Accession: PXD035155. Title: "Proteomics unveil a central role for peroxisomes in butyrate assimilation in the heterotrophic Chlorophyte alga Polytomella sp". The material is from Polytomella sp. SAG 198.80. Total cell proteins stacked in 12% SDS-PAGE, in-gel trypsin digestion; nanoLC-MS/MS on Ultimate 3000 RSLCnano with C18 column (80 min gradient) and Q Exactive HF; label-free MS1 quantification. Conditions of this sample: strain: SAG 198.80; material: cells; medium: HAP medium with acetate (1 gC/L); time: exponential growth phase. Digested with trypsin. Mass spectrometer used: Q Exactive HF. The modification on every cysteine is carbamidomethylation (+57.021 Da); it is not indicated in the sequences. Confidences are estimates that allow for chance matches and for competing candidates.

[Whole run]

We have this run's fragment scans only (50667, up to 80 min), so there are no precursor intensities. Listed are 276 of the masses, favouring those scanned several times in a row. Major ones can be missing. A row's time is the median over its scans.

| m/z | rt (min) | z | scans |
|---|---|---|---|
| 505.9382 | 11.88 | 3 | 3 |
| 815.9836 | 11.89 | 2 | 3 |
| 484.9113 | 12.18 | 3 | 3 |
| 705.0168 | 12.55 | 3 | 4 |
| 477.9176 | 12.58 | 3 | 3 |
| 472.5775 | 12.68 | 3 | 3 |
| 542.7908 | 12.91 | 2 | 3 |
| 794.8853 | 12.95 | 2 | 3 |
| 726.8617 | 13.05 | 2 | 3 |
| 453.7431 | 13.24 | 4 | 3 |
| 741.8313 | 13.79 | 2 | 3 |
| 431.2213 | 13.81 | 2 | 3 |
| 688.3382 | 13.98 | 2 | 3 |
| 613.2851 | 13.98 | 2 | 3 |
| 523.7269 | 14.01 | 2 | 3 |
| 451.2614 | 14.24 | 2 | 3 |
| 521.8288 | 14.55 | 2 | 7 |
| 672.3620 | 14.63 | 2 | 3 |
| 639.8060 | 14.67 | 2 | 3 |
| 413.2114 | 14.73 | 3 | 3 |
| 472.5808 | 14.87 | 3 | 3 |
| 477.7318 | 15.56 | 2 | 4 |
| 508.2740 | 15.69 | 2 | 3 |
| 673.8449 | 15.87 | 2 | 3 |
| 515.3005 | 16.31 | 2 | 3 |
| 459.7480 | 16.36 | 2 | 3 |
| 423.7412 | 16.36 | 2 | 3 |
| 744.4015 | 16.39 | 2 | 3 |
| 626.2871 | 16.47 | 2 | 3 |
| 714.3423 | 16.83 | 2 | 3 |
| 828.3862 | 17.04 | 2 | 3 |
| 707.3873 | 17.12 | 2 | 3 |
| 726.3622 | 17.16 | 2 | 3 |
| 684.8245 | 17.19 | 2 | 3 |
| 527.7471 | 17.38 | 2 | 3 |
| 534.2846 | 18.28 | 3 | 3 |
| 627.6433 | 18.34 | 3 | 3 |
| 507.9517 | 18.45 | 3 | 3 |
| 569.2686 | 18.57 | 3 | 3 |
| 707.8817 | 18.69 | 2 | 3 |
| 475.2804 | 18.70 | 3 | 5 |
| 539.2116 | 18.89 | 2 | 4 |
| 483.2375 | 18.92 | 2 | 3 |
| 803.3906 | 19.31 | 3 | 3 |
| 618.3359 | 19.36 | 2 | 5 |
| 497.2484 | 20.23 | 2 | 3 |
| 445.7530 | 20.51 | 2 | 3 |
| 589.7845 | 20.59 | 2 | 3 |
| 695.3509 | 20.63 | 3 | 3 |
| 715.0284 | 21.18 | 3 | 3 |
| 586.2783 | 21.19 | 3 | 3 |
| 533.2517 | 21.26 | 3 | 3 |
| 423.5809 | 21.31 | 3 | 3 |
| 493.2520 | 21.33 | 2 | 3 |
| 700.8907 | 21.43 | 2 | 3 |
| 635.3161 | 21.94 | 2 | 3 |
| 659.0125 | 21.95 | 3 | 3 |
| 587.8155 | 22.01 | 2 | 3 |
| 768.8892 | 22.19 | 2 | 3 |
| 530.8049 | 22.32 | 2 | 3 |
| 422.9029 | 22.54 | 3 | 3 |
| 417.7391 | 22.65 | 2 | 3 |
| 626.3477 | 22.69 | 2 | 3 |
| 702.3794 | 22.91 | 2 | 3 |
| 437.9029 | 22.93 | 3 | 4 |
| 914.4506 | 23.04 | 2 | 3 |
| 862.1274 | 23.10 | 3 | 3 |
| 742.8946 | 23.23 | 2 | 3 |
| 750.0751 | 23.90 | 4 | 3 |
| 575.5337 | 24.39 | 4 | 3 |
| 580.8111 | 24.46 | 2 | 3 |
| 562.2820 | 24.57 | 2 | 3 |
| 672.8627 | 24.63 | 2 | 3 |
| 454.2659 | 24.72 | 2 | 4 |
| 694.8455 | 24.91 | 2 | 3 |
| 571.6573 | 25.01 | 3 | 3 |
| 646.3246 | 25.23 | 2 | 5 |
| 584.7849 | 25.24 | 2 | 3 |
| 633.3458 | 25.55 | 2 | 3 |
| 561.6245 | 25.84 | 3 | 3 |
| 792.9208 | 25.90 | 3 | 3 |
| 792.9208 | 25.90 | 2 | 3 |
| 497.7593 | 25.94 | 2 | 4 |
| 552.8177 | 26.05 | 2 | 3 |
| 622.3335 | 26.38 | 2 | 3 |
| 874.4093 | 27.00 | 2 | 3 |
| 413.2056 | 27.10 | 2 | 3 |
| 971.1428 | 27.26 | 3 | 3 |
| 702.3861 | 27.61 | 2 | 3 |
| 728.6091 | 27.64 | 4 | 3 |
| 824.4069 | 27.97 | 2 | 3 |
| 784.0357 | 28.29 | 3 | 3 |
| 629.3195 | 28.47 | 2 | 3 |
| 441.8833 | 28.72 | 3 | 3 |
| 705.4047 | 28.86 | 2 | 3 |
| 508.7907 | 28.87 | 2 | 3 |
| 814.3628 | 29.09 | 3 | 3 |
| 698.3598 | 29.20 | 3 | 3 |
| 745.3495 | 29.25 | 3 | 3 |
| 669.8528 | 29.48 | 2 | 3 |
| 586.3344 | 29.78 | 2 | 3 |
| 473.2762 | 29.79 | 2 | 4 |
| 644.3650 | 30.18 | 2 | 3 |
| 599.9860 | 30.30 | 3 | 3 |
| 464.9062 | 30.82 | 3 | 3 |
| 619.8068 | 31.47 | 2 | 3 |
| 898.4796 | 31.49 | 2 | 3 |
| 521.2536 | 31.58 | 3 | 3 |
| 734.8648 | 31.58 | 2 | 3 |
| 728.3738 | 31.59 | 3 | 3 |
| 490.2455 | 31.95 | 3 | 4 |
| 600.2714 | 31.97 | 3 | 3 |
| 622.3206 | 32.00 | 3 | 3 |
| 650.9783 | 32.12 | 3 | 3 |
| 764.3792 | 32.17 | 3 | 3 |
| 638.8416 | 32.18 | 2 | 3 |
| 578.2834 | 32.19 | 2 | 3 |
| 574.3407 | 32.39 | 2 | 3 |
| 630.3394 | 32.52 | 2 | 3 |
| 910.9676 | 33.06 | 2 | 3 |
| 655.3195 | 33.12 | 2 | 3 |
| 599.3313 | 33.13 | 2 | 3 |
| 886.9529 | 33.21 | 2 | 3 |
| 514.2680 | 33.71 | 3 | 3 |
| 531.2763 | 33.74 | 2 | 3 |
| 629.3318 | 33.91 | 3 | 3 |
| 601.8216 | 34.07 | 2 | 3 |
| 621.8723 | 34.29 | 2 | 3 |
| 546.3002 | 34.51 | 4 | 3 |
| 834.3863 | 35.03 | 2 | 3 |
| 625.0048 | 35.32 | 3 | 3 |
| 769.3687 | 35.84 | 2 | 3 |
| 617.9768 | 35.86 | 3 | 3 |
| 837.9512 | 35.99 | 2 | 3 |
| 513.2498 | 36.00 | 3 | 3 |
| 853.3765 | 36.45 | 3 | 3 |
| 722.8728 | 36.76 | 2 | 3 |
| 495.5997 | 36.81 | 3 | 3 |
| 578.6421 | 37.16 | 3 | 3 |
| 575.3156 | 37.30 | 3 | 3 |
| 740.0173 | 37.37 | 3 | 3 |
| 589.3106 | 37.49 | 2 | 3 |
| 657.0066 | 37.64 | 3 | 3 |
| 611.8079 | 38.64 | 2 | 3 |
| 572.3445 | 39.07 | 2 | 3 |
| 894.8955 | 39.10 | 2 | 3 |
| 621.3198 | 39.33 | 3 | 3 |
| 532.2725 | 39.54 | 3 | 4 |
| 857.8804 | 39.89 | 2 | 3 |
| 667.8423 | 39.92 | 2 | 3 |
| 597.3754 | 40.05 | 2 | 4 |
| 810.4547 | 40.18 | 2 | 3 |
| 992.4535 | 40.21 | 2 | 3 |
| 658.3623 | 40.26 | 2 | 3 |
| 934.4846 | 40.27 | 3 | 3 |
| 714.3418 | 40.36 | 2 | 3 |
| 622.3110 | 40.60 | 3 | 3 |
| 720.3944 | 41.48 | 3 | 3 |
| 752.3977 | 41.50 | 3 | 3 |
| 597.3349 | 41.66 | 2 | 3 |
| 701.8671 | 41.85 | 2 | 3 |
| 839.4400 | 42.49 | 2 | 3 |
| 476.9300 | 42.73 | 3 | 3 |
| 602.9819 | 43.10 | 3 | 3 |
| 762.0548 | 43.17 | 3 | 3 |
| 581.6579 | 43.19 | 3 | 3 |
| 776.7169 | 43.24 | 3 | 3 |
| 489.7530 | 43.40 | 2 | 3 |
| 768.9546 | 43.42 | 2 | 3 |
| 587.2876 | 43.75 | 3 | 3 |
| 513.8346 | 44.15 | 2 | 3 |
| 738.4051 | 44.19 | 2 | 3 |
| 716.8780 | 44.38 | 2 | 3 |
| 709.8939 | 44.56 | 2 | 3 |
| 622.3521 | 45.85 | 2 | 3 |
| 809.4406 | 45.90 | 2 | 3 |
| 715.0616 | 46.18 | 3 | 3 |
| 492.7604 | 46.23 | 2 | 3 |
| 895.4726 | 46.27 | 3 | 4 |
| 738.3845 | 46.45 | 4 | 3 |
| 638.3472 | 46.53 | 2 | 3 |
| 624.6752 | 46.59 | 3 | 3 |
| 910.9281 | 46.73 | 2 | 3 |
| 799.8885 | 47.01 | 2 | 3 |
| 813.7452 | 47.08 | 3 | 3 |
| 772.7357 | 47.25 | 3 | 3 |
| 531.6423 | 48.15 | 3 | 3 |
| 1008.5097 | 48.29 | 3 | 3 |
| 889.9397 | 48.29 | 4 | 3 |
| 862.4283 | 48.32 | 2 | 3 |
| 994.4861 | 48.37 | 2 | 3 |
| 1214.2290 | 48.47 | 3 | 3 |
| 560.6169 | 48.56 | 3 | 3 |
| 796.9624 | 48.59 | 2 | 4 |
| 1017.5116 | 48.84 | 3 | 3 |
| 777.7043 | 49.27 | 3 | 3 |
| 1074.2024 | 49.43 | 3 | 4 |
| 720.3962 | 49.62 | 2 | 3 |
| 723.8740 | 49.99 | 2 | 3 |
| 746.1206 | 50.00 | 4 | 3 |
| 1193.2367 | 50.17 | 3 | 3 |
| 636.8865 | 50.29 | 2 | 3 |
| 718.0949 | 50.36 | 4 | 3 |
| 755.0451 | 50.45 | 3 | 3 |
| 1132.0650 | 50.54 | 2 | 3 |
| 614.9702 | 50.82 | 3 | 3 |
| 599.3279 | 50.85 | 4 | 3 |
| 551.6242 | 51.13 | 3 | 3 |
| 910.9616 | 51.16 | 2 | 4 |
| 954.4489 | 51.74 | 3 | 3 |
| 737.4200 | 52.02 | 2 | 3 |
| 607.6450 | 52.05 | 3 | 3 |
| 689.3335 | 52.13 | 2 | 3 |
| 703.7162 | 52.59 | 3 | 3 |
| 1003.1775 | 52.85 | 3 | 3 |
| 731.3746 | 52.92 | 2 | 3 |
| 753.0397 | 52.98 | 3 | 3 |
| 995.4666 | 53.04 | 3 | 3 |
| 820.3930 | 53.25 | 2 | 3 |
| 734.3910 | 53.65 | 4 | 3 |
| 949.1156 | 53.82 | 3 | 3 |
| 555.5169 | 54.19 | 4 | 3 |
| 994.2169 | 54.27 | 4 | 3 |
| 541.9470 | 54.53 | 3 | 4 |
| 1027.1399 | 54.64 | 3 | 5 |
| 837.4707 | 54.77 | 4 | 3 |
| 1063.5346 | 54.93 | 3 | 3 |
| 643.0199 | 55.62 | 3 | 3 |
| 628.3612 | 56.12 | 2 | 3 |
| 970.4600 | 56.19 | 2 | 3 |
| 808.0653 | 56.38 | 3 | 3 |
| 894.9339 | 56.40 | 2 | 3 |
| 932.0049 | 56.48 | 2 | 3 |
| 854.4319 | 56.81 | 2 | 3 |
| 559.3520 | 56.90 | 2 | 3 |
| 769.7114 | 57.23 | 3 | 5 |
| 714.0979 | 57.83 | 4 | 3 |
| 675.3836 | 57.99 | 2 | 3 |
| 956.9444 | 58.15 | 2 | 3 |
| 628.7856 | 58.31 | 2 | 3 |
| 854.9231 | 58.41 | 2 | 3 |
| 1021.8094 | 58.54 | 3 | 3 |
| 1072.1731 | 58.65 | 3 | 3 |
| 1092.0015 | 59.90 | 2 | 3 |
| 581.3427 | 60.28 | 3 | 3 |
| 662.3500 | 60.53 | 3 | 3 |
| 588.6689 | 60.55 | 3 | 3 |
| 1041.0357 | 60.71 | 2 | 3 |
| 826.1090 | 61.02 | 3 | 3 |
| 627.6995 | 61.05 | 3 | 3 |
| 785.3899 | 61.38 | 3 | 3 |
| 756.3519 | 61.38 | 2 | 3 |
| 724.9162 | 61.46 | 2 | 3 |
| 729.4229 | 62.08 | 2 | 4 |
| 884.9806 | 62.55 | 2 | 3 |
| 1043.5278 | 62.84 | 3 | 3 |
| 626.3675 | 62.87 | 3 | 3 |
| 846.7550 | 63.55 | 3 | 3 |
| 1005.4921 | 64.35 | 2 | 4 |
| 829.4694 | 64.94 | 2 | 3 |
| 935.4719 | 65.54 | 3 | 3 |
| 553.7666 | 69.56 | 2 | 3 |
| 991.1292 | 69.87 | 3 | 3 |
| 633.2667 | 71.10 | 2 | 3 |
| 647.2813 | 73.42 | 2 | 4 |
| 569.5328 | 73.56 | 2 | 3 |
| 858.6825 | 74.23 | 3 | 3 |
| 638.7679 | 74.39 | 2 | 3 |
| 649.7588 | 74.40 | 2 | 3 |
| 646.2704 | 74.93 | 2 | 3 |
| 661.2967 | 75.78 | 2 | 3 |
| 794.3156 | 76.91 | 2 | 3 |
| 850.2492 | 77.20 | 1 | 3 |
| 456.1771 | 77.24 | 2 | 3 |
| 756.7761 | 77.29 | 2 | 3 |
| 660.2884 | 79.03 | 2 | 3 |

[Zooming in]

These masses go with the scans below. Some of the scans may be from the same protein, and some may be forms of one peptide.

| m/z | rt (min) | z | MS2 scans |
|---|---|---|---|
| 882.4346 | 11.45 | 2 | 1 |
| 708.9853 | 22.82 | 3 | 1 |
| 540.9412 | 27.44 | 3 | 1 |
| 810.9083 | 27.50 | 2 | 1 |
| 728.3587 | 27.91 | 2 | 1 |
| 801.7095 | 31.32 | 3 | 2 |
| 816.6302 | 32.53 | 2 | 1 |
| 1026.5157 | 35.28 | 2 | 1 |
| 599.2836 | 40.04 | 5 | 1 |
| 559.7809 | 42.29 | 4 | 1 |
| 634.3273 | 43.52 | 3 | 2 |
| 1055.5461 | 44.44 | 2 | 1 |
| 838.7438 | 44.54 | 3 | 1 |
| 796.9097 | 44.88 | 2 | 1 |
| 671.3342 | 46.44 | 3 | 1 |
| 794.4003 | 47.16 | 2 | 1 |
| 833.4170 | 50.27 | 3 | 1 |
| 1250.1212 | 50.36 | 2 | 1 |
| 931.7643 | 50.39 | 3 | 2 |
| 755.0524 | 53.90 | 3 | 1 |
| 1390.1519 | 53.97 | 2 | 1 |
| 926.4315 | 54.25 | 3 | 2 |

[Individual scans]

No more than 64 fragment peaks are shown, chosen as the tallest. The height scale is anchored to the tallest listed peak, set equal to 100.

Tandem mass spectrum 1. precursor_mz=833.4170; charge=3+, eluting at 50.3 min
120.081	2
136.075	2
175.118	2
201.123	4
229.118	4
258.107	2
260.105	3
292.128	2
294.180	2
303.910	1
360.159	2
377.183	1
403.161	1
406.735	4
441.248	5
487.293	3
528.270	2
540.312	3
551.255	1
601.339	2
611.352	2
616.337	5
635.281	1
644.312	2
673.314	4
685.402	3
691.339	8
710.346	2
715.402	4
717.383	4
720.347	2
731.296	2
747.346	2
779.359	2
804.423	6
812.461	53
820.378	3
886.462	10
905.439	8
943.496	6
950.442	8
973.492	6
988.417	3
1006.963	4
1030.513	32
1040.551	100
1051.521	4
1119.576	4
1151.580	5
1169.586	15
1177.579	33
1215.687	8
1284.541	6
Rank 1: LSAQQYLFSYQEPMPVEQLAR (almost certain, 99%)
Source protein: Proteasome subunit alpha type (PPAR00522_LOCUS1130, A0A7S0YDQ4, Polytomella parva)
Interpreted peaks:
120.081: F immonium
136.075: Y immonium
175.118: y1
201.123: b2
229.118: internal VE
258.107: internal QE
292.128: internal QY
406.735: y7++
487.293: y4
528.270: b5
616.337: y5
691.339: b6
715.402: y6
804.423: b7
812.461: y7
943.496: y8
1040.551: y9
1151.580: y10-H2O
1169.586: y10

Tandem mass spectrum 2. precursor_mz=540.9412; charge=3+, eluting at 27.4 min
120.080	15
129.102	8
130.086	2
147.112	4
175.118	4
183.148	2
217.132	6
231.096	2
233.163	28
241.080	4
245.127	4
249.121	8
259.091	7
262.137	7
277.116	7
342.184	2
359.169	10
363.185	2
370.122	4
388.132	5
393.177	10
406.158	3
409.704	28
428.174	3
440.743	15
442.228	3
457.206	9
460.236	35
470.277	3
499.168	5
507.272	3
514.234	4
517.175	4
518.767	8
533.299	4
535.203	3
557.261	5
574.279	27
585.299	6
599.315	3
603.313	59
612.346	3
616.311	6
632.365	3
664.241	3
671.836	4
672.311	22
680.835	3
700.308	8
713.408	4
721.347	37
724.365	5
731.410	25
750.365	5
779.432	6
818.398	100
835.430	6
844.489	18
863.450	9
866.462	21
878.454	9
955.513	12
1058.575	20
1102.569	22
Rank 1: IFEEEEIKPIMDK (almost certain, 99%)
Source protein: Proteasome subunit alpha type (PPAR00522_LOCUS1130, A0A7S0YDQ4, Polytomella parva)
Interpreted peaks:
120.080: F immonium
129.102: y1-H2O
130.086: y1-NH3
147.112: y1
233.163: a2
262.137: y2
342.184: internal PIM
370.122: internal EEE-H2O
388.132: internal EEE
393.177: y3
406.158: internal FEE
457.206: internal PIMD
470.277: internal KPIM
517.175: internal EEEE
535.203: internal FEEE
585.299: y5-H2O
603.313: y5
616.311: y10++
680.835: y11++
731.410: y6
844.489: y7
955.513: y8-H2O
1102.569: y9

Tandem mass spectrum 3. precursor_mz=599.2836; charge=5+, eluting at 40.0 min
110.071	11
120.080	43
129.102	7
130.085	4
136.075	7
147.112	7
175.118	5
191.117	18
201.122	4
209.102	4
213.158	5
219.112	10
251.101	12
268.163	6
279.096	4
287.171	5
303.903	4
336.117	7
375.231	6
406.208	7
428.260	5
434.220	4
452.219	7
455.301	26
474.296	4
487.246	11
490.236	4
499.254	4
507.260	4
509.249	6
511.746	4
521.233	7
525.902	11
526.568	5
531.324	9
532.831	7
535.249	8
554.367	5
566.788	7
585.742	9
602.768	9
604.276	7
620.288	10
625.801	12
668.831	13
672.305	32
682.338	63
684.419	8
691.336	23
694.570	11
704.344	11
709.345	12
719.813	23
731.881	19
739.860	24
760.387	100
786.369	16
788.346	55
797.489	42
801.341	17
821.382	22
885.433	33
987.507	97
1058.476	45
Rank 1: FAASGVHGLSYDVLHAYFQQEHEMQK (highly likely, 90%)
Source protein: Uncharacterized protein (PPAR00522_LOCUS9772, A0A7S0V3W5, Polytomella parva)
Interpreted peaks:
110.071: H immonium
120.080: F immonium
129.102: y1-H2O
130.085: y1-NH3
136.075: Y immonium
147.112: y1
191.117: a2
219.112: b2
406.208: y3
525.902: y12+++
535.249: y4
602.768: y9++
672.305: y5
709.345: b14++
719.813: y11++
788.346: y12++
801.341: y6
885.433: y14-H2O++

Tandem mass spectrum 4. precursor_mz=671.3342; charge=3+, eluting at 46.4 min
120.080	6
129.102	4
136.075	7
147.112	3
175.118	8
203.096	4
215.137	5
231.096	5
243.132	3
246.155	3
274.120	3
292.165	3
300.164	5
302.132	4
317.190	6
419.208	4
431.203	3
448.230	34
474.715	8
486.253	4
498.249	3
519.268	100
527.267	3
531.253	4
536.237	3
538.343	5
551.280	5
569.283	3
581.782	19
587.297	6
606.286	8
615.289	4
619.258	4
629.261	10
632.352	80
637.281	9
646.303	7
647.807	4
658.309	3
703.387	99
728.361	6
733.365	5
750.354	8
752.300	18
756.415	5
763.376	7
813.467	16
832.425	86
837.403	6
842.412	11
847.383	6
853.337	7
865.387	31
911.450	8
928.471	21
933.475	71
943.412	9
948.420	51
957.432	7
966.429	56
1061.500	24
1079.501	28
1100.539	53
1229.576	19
Rank 1: TDYKEDLTLTEAIAMAAR (almost certain, 99%)
Source protein: Proteasome subunit alpha type (PPAR00522_LOCUS1130, A0A7S0YDQ4, Polytomella parva)
Interpreted peaks:
136.075: Y immonium
175.118: y1
215.137: internal LT
231.096: internal TE
246.155: y2
274.120: internal AMA
292.165: internal YK
300.164: y3-NH3
302.132: internal TEA
317.190: y3
431.203: y4-NH3
448.230: y4
474.715: b8-H2O++
486.253: internal KEDL
519.268: y5
531.253: b9-H2O++
581.782: b10-H2O++
632.352: y6
637.281: b5
646.303: b11-H2O++
703.387: y7
752.300: b6
832.425: y8
847.383: b7-H2O
865.387: b7
933.475: y9
948.420: b8-H2O
966.429: b8
1061.500: b9-H2O

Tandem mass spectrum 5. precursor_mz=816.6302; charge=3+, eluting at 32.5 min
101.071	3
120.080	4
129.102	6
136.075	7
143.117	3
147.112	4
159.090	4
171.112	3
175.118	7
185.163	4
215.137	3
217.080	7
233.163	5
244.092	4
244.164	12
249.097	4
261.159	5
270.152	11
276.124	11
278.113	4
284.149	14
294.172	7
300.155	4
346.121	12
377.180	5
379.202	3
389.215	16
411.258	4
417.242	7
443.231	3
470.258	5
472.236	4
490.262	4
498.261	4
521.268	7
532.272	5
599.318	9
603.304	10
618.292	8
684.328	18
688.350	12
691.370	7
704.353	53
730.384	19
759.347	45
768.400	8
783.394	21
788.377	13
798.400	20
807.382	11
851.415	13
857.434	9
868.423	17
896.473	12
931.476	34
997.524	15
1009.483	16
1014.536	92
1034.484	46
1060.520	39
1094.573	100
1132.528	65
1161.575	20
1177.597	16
Rank 1: no peptide assigned

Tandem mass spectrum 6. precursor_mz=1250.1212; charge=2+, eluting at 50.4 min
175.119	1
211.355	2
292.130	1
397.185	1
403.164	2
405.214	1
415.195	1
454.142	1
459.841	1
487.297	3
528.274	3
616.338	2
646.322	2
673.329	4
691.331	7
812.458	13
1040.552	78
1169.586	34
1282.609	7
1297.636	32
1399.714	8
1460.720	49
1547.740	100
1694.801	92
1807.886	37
Rank 1: LSAQQYLFSYQEPMPVEQLAR via the M+1 peak (almost certain, 99%)
Source protein: Proteasome subunit alpha type (PPAR00522_LOCUS1130, A0A7S0YDQ4, Polytomella parva)
Interpreted peaks:
175.119: y1
487.297: y4
528.274: b5
616.338: y5
673.329: b6-H2O
691.331: b6
812.458: y7
1040.552: y9
1169.586: y10
1297.636: y11
1460.720: y12
1547.740: y13
1694.801: y14
1807.886: y15

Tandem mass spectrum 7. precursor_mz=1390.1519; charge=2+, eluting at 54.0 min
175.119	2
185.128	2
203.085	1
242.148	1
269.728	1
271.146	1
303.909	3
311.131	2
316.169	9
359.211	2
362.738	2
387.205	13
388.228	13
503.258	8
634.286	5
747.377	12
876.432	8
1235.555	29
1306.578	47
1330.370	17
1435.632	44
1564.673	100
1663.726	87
Rank 1: AIMALQDSNGLVEEATEEELMDAAAR via the M+2 peak (more likely than not, 70%) / AIMALQDSN(+0.98)GLVEEATEEELMDAAAR via the M+1 peak (less likely, 30%)
Source protein: threonine synthase (PPAR00522_LOCUS4653, A0A7S0UUJ2, Polytomella parva)
Interpreted peaks, assuming the first:
175.119: y1
185.128: b2
203.085: internal MA
242.148: internal LQ
316.169: b3
359.211: a4
387.205: b4
388.228: y4
503.258: y5
634.286: y6
747.377: y7
876.432: y8
1235.555: y11
1306.578: y12
1435.632: y13
1564.673: y14
1663.726: y15

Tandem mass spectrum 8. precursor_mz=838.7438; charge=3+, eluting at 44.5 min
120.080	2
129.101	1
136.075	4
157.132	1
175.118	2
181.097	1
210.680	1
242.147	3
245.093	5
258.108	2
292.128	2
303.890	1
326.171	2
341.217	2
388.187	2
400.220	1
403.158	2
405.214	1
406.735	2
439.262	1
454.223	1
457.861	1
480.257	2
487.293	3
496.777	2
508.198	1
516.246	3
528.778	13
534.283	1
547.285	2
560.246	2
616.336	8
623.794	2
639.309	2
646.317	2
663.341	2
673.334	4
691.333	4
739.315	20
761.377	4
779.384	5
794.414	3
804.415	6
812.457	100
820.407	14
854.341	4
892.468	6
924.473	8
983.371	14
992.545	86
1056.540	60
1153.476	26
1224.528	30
Against scan 1, this peptide measures about 15.98 Da heavier. The peaks in common include scan 1's b6, b7, y1, y4, y5, y7 and y7++. Shifted by that mass: scan 1's y9 to 1056.540.
Rank 1: LSAQQYLFSYQEPM(+15.99)PVEQLAR (highly likely, 90%)
Source protein: Proteasome subunit alpha type (PPAR00522_LOCUS1130, A0A7S0YDQ4, Polytomella parva)
Interpreted peaks:
120.080: F immonium
136.075: Y immonium
175.118: y1
242.147: internal QL
245.093: internal PM(+15.99)
258.108: internal QE
292.128: internal QY
326.171: internal PVE
400.220: b4
406.735: y7++
454.223: internal PVEQ
480.257: y8++
487.293: y4
496.777: y9-CH4SO++
508.198: internal SYQE
528.778: y9++
616.336: y5
663.341: a6
673.334: b6-H2O
691.333: b6
804.415: b7
812.457: y7
992.545: y9-CH4SO
1056.540: y9

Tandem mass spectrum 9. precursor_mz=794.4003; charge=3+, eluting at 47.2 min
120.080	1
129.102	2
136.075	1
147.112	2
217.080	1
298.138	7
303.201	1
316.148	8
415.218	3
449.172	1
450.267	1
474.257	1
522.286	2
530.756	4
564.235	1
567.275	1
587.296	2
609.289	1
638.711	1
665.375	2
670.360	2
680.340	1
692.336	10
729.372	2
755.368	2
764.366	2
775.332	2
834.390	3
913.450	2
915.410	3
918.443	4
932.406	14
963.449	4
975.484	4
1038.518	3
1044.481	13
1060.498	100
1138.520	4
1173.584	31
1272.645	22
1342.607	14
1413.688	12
Rank 1: not identified

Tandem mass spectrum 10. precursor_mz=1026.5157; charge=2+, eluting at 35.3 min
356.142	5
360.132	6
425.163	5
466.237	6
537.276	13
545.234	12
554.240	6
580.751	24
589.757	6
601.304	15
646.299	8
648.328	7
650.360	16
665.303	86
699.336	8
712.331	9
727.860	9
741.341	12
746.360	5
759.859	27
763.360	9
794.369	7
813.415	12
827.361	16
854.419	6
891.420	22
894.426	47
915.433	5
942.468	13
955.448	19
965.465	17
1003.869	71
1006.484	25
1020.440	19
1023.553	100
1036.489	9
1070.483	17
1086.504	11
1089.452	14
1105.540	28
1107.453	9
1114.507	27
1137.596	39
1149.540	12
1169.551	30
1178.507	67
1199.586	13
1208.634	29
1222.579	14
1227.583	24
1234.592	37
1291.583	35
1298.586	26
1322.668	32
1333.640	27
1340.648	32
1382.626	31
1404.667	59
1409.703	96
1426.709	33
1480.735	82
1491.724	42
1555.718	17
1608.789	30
Rank 1: LVCAQASNANPLYLAYQR (almost certain, 99%)
Source protein: threonine synthase (PPAR00522_LOCUS4653, A0A7S0UUJ2, Polytomella parva)
Interpreted peaks:
360.132: internal CAQ
466.237: y3
537.276: y4
650.360: y5
712.331: b7-H2O
813.415: y6
827.361: b8-NH3
915.433: b9
1023.553: y8
1137.596: y9
1208.634: y10
1222.579: b12-NH3
1322.668: y11
1409.703: y12
1480.735: y13
1608.789: y14

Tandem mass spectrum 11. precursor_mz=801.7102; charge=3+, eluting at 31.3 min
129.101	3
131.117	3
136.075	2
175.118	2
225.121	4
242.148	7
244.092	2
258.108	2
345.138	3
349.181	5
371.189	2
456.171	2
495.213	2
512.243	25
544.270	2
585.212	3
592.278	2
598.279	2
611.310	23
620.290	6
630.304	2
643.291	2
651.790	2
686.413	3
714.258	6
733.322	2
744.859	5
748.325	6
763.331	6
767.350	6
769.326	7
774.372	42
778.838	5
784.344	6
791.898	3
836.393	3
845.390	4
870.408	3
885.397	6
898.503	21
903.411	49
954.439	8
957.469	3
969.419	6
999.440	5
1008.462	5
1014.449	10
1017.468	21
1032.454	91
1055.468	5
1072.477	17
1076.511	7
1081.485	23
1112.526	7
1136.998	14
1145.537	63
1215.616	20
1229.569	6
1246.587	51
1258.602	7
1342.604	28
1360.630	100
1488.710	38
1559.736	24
Rank 1: LQEETNEAKNTLEEYVYSSR (almost certain, 99%)
Source protein: Uncharacterized protein (PPAR00522_LOCUS9772, A0A7S0V3W5, Polytomella parva)
Interpreted peaks:
136.075: Y immonium
175.118: y1
225.121: b2-NH3
242.148: b2
244.092: internal NE
258.108: internal QE
345.138: internal ETN
349.181: y3
371.189: b3
495.213: y4-NH3
512.243: y4
611.310: y5
744.859: y12++
774.372: y6
836.393: y14-NH3++
885.397: y7-H2O
903.411: y7
1008.462: y17-NH3++
1014.449: y8-H2O
1032.454: y8
1072.477: y18-H2O++
1081.485: y18++
1136.998: y19-NH3++
1145.537: y9
1229.569: y10-NH3
1246.587: y10
1360.630: y11
1488.710: y12

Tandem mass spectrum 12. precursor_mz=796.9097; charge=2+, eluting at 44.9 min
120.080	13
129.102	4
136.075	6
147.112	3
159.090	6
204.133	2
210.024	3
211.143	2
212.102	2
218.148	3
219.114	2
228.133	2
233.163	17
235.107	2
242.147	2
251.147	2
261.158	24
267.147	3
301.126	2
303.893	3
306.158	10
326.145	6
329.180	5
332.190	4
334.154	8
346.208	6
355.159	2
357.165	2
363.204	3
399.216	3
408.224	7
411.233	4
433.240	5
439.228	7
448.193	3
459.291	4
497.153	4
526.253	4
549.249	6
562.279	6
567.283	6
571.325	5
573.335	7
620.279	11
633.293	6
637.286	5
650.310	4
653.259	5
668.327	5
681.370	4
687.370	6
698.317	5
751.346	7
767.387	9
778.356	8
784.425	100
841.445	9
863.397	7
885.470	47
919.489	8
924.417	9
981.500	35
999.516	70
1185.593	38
Rank 1: LFFWNTPNNIQAK (almost certain, 99%)
Source protein: Uncharacterized protein (PPAR00522_LOCUS8672, A0A7S0YEP6, Polytomella parva)
Interpreted peaks:
120.080: F immonium
129.102: y1-H2O
147.112: y1
159.090: W immonium
212.102: internal PN
218.148: y2
228.133: internal NI
233.163: a2
242.147: internal IQ
261.158: b2
301.126: internal WN
306.158: internal FW-CO
326.145: internal PNN
329.180: y3-NH3
334.154: internal FW
346.208: y3
408.224: b3
439.228: internal PNNI
448.193: internal FWN
459.291: y4
567.283: internal PNNIQ
573.335: y5
687.370: y6
767.387: y7-NH3
784.425: y7
885.470: y8
981.500: y9-H2O
999.516: y9
1185.593: y10

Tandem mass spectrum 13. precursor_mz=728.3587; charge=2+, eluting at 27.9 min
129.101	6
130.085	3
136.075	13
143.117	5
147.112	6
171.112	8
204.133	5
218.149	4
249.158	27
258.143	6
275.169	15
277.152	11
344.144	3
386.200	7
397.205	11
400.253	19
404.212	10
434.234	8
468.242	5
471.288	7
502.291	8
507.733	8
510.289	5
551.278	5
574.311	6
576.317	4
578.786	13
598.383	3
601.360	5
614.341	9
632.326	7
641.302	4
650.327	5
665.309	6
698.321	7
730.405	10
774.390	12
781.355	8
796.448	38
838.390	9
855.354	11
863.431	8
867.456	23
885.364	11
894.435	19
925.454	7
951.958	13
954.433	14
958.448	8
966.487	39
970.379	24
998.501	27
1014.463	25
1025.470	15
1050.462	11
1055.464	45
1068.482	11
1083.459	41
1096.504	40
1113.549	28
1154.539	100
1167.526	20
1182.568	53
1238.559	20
Rank 1: not identified

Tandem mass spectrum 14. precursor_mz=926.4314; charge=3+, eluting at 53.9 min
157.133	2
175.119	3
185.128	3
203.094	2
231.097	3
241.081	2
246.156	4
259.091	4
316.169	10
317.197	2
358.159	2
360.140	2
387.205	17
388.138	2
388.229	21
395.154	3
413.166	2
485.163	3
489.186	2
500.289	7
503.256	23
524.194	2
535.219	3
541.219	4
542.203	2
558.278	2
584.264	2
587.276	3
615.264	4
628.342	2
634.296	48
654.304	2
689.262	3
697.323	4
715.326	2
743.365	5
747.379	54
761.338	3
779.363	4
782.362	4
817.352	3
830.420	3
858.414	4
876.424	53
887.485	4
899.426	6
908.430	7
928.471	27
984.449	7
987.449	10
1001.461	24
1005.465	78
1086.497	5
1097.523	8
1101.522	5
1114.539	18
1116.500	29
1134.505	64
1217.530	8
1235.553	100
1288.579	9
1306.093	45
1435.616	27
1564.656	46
Rank 1: AIMALQDSNGLVEEATEEELMDAAAR (almost certain, 99%)
Source protein: threonine synthase (PPAR00522_LOCUS4653, A0A7S0UUJ2, Polytomella parva)
Interpreted peaks:
157.133: a2
175.119: y1
185.128: b2
231.097: internal TE
241.081: internal EE-H2O
246.156: y2
259.091: internal EE
316.169: b3
358.159: internal VEE
360.140: internal TEE
387.205: b4
388.229: y4
500.289: b5
503.256: y5
628.342: b6
634.296: y6
743.365: b7
747.379: y7
858.414: y8-H2O
876.424: y8
908.430: y17-H2O++
984.449: b10-NH3
987.449: y9-H2O
1001.461: b10
1005.465: y9
1097.523: b11-NH3
1116.500: y10-H2O
1134.505: y10
1217.530: y11-H2O
1235.553: y11
1288.579: y12-H2O

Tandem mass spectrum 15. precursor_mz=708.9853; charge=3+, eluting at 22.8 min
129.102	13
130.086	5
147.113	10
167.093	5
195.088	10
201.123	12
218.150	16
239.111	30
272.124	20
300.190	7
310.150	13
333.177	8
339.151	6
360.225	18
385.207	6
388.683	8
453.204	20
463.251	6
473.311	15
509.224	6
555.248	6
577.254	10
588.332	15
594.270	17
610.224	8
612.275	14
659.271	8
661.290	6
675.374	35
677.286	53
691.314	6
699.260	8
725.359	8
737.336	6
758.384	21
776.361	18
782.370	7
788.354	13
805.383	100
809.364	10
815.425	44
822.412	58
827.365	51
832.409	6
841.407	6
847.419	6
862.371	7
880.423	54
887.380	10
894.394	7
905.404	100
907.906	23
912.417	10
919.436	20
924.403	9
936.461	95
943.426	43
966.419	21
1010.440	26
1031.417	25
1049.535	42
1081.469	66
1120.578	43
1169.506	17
Rank 1: unassigned

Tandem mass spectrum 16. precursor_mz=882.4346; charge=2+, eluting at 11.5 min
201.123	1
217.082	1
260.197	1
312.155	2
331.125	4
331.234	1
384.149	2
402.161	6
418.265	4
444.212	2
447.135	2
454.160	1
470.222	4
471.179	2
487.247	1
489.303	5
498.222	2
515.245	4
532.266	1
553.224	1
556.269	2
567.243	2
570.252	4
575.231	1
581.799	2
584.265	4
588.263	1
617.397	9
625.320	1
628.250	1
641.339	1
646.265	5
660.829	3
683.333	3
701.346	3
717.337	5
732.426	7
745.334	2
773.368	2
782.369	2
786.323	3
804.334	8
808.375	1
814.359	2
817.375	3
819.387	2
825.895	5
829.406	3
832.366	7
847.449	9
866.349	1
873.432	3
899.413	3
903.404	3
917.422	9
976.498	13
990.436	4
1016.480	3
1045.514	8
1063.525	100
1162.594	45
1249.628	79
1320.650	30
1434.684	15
Rank 1: ISENASVSEDDKASALK (almost certain, 99%)
Source protein: Uncharacterized protein (PPAR00522_LOCUS9772, A0A7S0V3W5, Polytomella parva)
Interpreted peaks:
201.123: b2
217.082: internal SE
260.197: y2
312.155: b3-H2O
331.125: internal SEN
331.234: y3
402.161: internal SENA
418.265: y4
444.212: b4
447.135: internal SEDD
487.247: a5
489.303: y5
498.222: b5-NH3
515.245: b5
532.266: y10++
581.799: y11++
584.265: b6-H2O
617.397: y6
625.320: y12++
660.829: y13++
683.333: b7-H2O
701.346: b7
732.426: y7
773.368: y15-H2O++
782.369: y15++
817.375: y16-NH3++
825.895: y16++
847.449: y8
873.432: p-H2O++
899.413: b9-H2O
917.422: b9
976.498: y9
1045.514: y10-H2O
1063.525: y10
1162.594: y11
1249.628: y12
1320.650: y13

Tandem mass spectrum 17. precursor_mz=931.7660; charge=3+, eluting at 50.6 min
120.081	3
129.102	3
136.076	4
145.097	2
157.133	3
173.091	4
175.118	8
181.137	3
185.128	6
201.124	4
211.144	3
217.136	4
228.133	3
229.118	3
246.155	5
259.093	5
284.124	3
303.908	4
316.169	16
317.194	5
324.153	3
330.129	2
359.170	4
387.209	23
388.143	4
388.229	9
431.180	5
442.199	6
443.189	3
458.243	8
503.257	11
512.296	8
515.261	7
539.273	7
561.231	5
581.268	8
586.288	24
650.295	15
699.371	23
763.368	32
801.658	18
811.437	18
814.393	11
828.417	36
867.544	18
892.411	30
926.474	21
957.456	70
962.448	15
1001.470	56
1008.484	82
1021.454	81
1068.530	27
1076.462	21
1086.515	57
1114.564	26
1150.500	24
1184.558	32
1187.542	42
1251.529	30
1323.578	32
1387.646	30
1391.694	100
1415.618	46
Relative to scan 14, this peptide measures about 16.00 Da heavier. The peaks in common include that scan's b2, b3, b4, b10, y1, y2, y4 and y5. Moved by the same mass: scan 14's y6 to 650.295, y7 to 763.368, y8 to 892.411, y9 to 1021.454, y10 to 1150.500.
Rank 1: AIMALQDSNGLVEEATEEELM(+15.99)DAAAR (almost certain, 99%)
Source protein: threonine synthase (PPAR00522_LOCUS4653, A0A7S0UUJ2, Polytomella parva)
Interpreted peaks:
157.133: a2
175.118: y1
185.128: b2
246.155: y2
316.169: b3
317.194: y3
330.129: internal EEA
387.209: b4
388.229: y4
431.180: internal EEAT
503.257: y5
650.295: y6
763.368: y7
828.417: y8-CH4SO
892.411: y8
957.456: y9-CH4SO
1001.470: b10
1021.454: y9
1114.564: b11
1150.500: y10
1251.529: y11

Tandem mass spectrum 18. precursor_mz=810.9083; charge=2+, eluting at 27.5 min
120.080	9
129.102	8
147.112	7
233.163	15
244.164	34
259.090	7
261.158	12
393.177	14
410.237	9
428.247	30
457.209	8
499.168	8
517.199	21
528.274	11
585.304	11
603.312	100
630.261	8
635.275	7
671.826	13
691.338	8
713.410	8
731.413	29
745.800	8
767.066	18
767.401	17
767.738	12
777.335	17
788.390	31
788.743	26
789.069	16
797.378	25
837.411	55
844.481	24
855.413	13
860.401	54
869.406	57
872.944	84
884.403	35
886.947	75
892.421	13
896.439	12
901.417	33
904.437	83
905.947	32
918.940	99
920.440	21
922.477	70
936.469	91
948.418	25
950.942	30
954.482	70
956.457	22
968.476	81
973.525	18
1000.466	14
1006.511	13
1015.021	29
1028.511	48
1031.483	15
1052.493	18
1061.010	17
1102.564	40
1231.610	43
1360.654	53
Same neutral mass as scan 2, in a different charge state and at about the same time. Recurring here: that scan's y1, y3, y5, y6, y7 and y9.
Rank 1: IFEEEEIKPIMDK (almost certain, 99%)
Source protein: Proteasome subunit alpha type (PPAR00522_LOCUS1130, A0A7S0YDQ4, Polytomella parva)
Interpreted peaks:
120.080: F immonium
129.102: y1-H2O
147.112: y1
233.163: a2
261.158: b2
393.177: y3
457.209: internal PIMD
585.304: y5-H2O
603.312: y5
630.261: b5-H2O
671.826: b11-NH3++
731.413: y6
777.335: b6
844.481: y7
973.525: y8
1102.564: y9
1231.610: y10
1360.654: y11

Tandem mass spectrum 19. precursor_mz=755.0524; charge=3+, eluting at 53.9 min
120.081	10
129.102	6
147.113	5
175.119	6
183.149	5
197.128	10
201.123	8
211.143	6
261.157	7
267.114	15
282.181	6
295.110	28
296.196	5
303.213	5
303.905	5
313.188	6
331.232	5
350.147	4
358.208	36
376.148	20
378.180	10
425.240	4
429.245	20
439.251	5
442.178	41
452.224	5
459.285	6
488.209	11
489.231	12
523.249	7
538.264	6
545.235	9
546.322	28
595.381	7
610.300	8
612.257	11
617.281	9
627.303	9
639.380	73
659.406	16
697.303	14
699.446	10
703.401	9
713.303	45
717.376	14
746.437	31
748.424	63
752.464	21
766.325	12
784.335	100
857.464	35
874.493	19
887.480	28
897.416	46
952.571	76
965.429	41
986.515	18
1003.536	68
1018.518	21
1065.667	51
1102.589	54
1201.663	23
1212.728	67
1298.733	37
Rank 1: FSSPFNEGVPVVEQSISQAIK (almost certain, 99%)
Source protein: Uncharacterized protein (PPAR00522_LOCUS8672, A0A7S0YEP6, Polytomella parva)
Interpreted peaks:
120.081: F immonium
129.102: y1-H2O
147.113: y1
296.196: internal VPV
313.188: internal QAI
331.232: y3
425.240: internal PVVE
429.245: y8-NH3++
459.285: y4
488.209: internal PFNE
545.235: internal PFNEG
546.322: y5
659.406: y6
746.437: y7
857.464: y8-NH3
874.493: y8
965.429: b9
986.515: y9-NH3
1003.536: y9
1102.589: y10
1201.663: y11
1298.733: y12

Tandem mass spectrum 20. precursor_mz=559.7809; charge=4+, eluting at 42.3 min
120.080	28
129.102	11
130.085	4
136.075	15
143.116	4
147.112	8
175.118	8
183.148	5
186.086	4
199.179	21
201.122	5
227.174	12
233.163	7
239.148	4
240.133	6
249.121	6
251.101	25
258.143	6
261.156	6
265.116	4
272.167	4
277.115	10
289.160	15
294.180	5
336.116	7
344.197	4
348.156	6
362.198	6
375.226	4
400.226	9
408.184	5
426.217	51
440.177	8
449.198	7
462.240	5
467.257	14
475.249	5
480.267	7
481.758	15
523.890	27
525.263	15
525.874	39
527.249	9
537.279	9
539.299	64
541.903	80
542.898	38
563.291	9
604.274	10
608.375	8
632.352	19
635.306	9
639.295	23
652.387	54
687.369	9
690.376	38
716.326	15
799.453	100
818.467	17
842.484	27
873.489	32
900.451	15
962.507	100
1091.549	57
Rank 1: QKGGLEGQEAFEYFLLHGGR (highly likely, 90%)
Source protein: Uncharacterized protein (PPAR00522_LOCUS8422, A0A7S0YEI9, Polytomella parva)
Interpreted peaks:
120.080: b2-H2O++
136.075: Y immonium
175.118: y1
186.086: internal GQ
199.179: internal LL-CO
227.174: internal LL
233.163: internal FL-CO
239.148: b2-H2O
240.133: b2-NH3
249.121: internal FE-CO
261.156: internal FL
277.115: internal FE
289.160: y3
400.226: y7++
426.217: y4
440.177: internal FEY
467.257: b5-NH3
481.758: y8++
537.279: y9-H2O++
539.299: y5
652.387: y6
799.453: y7
962.507: y8
1091.549: y9

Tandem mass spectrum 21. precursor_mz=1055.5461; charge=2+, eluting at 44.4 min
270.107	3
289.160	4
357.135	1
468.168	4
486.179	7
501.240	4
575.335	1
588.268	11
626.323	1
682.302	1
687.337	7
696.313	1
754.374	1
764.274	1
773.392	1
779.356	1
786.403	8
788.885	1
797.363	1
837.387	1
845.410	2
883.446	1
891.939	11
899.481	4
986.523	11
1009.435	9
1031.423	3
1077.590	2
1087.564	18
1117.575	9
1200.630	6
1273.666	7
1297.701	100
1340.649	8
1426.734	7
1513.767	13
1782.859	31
Rank 1: LTIPGDSEPITSLVVSPDNR (almost certain, 99%)
Source protein: Uncharacterized protein (PPAR00522_LOCUS17770, A0A7S0VFB7, Polytomella parva)
Interpreted peaks:
270.107: internal PGD
289.160: y2
357.135: internal PGDS
486.179: internal PGDSE
501.240: y4
588.268: y5
687.337: y6
786.403: y7
891.939: y17++
899.481: y8
986.523: y9
1087.564: y10
1297.701: y12
1426.734: y13
1513.767: y14
1782.859: y17

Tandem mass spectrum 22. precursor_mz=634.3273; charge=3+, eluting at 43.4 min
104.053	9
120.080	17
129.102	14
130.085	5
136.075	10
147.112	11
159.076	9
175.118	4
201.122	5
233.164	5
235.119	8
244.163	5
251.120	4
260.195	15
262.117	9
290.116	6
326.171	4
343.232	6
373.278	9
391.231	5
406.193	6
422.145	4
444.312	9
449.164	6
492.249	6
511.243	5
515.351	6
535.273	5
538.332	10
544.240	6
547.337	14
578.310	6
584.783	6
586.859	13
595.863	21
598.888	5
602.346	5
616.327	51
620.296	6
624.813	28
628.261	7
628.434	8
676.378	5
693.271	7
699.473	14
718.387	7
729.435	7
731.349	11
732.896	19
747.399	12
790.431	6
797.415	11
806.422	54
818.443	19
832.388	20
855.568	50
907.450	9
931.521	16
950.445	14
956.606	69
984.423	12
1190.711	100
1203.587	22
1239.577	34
Rank 1: TGMFNCPHTGVALAALLK (almost certain, 99%)
Source protein: threonine synthase (PPAR00522_LOCUS4653, A0A7S0UUJ2, Polytomella parva)
Interpreted peaks:
104.053: M immonium
120.080: F immonium
129.102: y1-H2O
130.085: y1-NH3
147.112: y1
159.076: b2
235.119: internal PH
260.195: y2
262.117: a3
290.116: b3
373.278: y3
422.145: internal FNC
444.312: y4
492.249: internal PHTGV
515.351: y5
538.332: y11-H2O++
547.337: y11++
586.859: y12-H2O++
595.863: y12++
628.261: b12-H2O++
628.434: y6
699.473: y7
732.896: y14++
797.415: y15-H2O++
806.422: y15++
855.568: y9
956.606: y10
1190.711: y12

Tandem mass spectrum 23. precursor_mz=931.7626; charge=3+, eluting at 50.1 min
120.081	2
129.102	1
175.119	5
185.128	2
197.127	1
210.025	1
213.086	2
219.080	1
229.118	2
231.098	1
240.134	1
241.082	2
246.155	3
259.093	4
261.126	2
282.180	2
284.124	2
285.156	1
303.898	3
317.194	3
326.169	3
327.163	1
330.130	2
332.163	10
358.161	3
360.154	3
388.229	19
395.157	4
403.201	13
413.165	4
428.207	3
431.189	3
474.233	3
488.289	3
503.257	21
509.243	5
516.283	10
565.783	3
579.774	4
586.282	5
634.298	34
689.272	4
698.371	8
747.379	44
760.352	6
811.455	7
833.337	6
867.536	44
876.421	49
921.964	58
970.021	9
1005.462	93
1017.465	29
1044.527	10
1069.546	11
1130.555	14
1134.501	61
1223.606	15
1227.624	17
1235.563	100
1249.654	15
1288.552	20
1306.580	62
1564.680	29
Same precursor as scan 17. A modification may sit on another residue here, which would move the fragments between the two sites. Shared peaks include scan 17's b2, y1, y2, y3, y4 and y5.
Rank 1: AIM(+15.99)ALQDSNGLVEEATEEELMDAAAR (almost certain, 99%)
Source protein: threonine synthase (PPAR00522_LOCUS4653, A0A7S0UUJ2, Polytomella parva)
Interpreted peaks:
175.119: y1
185.128: b2
213.086: internal TE-H2O
219.080: internal M(+15.99)A
229.118: internal VE
231.098: internal TE
241.082: internal EE-H2O
246.155: y2
259.093: internal EE
261.126: internal IM(+15.99)
285.156: internal NGL
317.194: y3
330.130: internal EEA
332.163: b3
358.161: internal VEE
388.229: y4
403.201: b4
488.289: a5
503.257: y5
516.283: b5
634.298: y6
747.379: y7
876.421: y8
1005.462: y9
1017.465: b10
1130.555: b11
1134.501: y10
1235.563: y11
1306.580: y12
1564.680: y14

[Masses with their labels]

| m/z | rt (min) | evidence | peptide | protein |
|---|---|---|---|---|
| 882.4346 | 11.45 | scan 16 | ISENASVSEDDKASALK | Uncharacterized protein (A0A7S0V3W5) |
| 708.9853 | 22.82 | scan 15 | no label | - |
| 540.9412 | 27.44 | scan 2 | IFEEEEIKPIMDK | Proteasome subunit alpha type (A0A7S0YDQ4) |
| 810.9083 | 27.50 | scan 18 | IFEEEEIKPIMDK | Proteasome subunit alpha type (A0A7S0YDQ4) |
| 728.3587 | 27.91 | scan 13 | no label | - |
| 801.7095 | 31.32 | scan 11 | LQEETNEAKNTLEEYVYSSR | Uncharacterized protein (A0A7S0V3W5) |
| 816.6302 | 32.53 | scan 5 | no label | - |
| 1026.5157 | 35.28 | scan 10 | LVCAQASNANPLYLAYQR | threonine synthase (A0A7S0UUJ2) |
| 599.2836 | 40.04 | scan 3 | FAASGVHGLSYDVLHAYFQQEHEMQK | Uncharacterized protein (A0A7S0V3W5) |
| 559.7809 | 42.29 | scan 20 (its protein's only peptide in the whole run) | QKGGLEGQEAFEYFLLHGGR | Uncharacterized protein (A0A7S0YEI9) (rests on one peptide) |
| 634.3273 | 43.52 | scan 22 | TGMFNCPHTGVALAALLK | threonine synthase (A0A7S0UUJ2) |
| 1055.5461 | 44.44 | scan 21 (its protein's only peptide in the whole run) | LTIPGDSEPITSLVVSPDNR | Uncharacterized protein (A0A7S0VFB7) (rests on one peptide) |
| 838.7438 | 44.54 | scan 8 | LSAQQYLFSYQEPM(+15.99)PVEQLAR | Proteasome subunit alpha type (A0A7S0YDQ4) |
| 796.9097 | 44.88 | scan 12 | LFFWNTPNNIQAK | Uncharacterized protein (A0A7S0YEP6) |
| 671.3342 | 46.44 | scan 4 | TDYKEDLTLTEAIAMAAR | Proteasome subunit alpha type (A0A7S0YDQ4) |
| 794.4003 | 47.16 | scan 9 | no label | - |
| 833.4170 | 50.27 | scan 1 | LSAQQYLFSYQEPMPVEQLAR | Proteasome subunit alpha type (A0A7S0YDQ4) |
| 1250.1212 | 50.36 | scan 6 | LSAQQYLFSYQEPMPVEQLAR via the M+1 peak | Proteasome subunit alpha type (A0A7S0YDQ4) |
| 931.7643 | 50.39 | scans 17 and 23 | AIM(+15.99)ALQDSNGLVEEATEEELMDAAAR | threonine synthase (A0A7S0UUJ2) |
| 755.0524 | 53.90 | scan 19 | FSSPFNEGVPVVEQSISQAIK | Uncharacterized protein (A0A7S0YEP6) |
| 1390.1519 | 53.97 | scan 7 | AIMALQDSNGLVEEATEEELMDAAAR via the M+2 peak (uncertain) | threonine synthase (A0A7S0UUJ2) |
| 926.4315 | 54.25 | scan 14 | AIMALQDSNGLVEEATEEELMDAAAR | threonine synthase (A0A7S0UUJ2) |

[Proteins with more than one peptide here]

- Scans 1, 2, 4, 6, 8 and 18: 3 peptides of Proteasome subunit alpha type (PPAR00522_LOCUS1130, A0A7S0YDQ4, Polytomella parva). These scans cover residues 95-115, 180-197 and 229-241 of its 258 residues.
- Scans 3, 11 and 16: 3 peptides of Uncharacterized protein (PPAR00522_LOCUS9772, A0A7S0V3W5, Polytomella parva). These scans cover residues 99-124, 128-147 and 150-166 of its 206 residues.
- Scans 7, 10, 14, 17, 22 and 23: 3 peptides of threonine synthase (PPAR00522_LOCUS4653, A0A7S0UUJ2, Polytomella parva). These scans cover residues 71-88, 124-149 and 153-170 of its 238 residues.
- Scans 12 and 19: 2 peptides of Uncharacterized protein (PPAR00522_LOCUS8672, A0A7S0YEP6, Polytomella parva). These scans cover residues 13-25 and 29-49 of its 113 residues.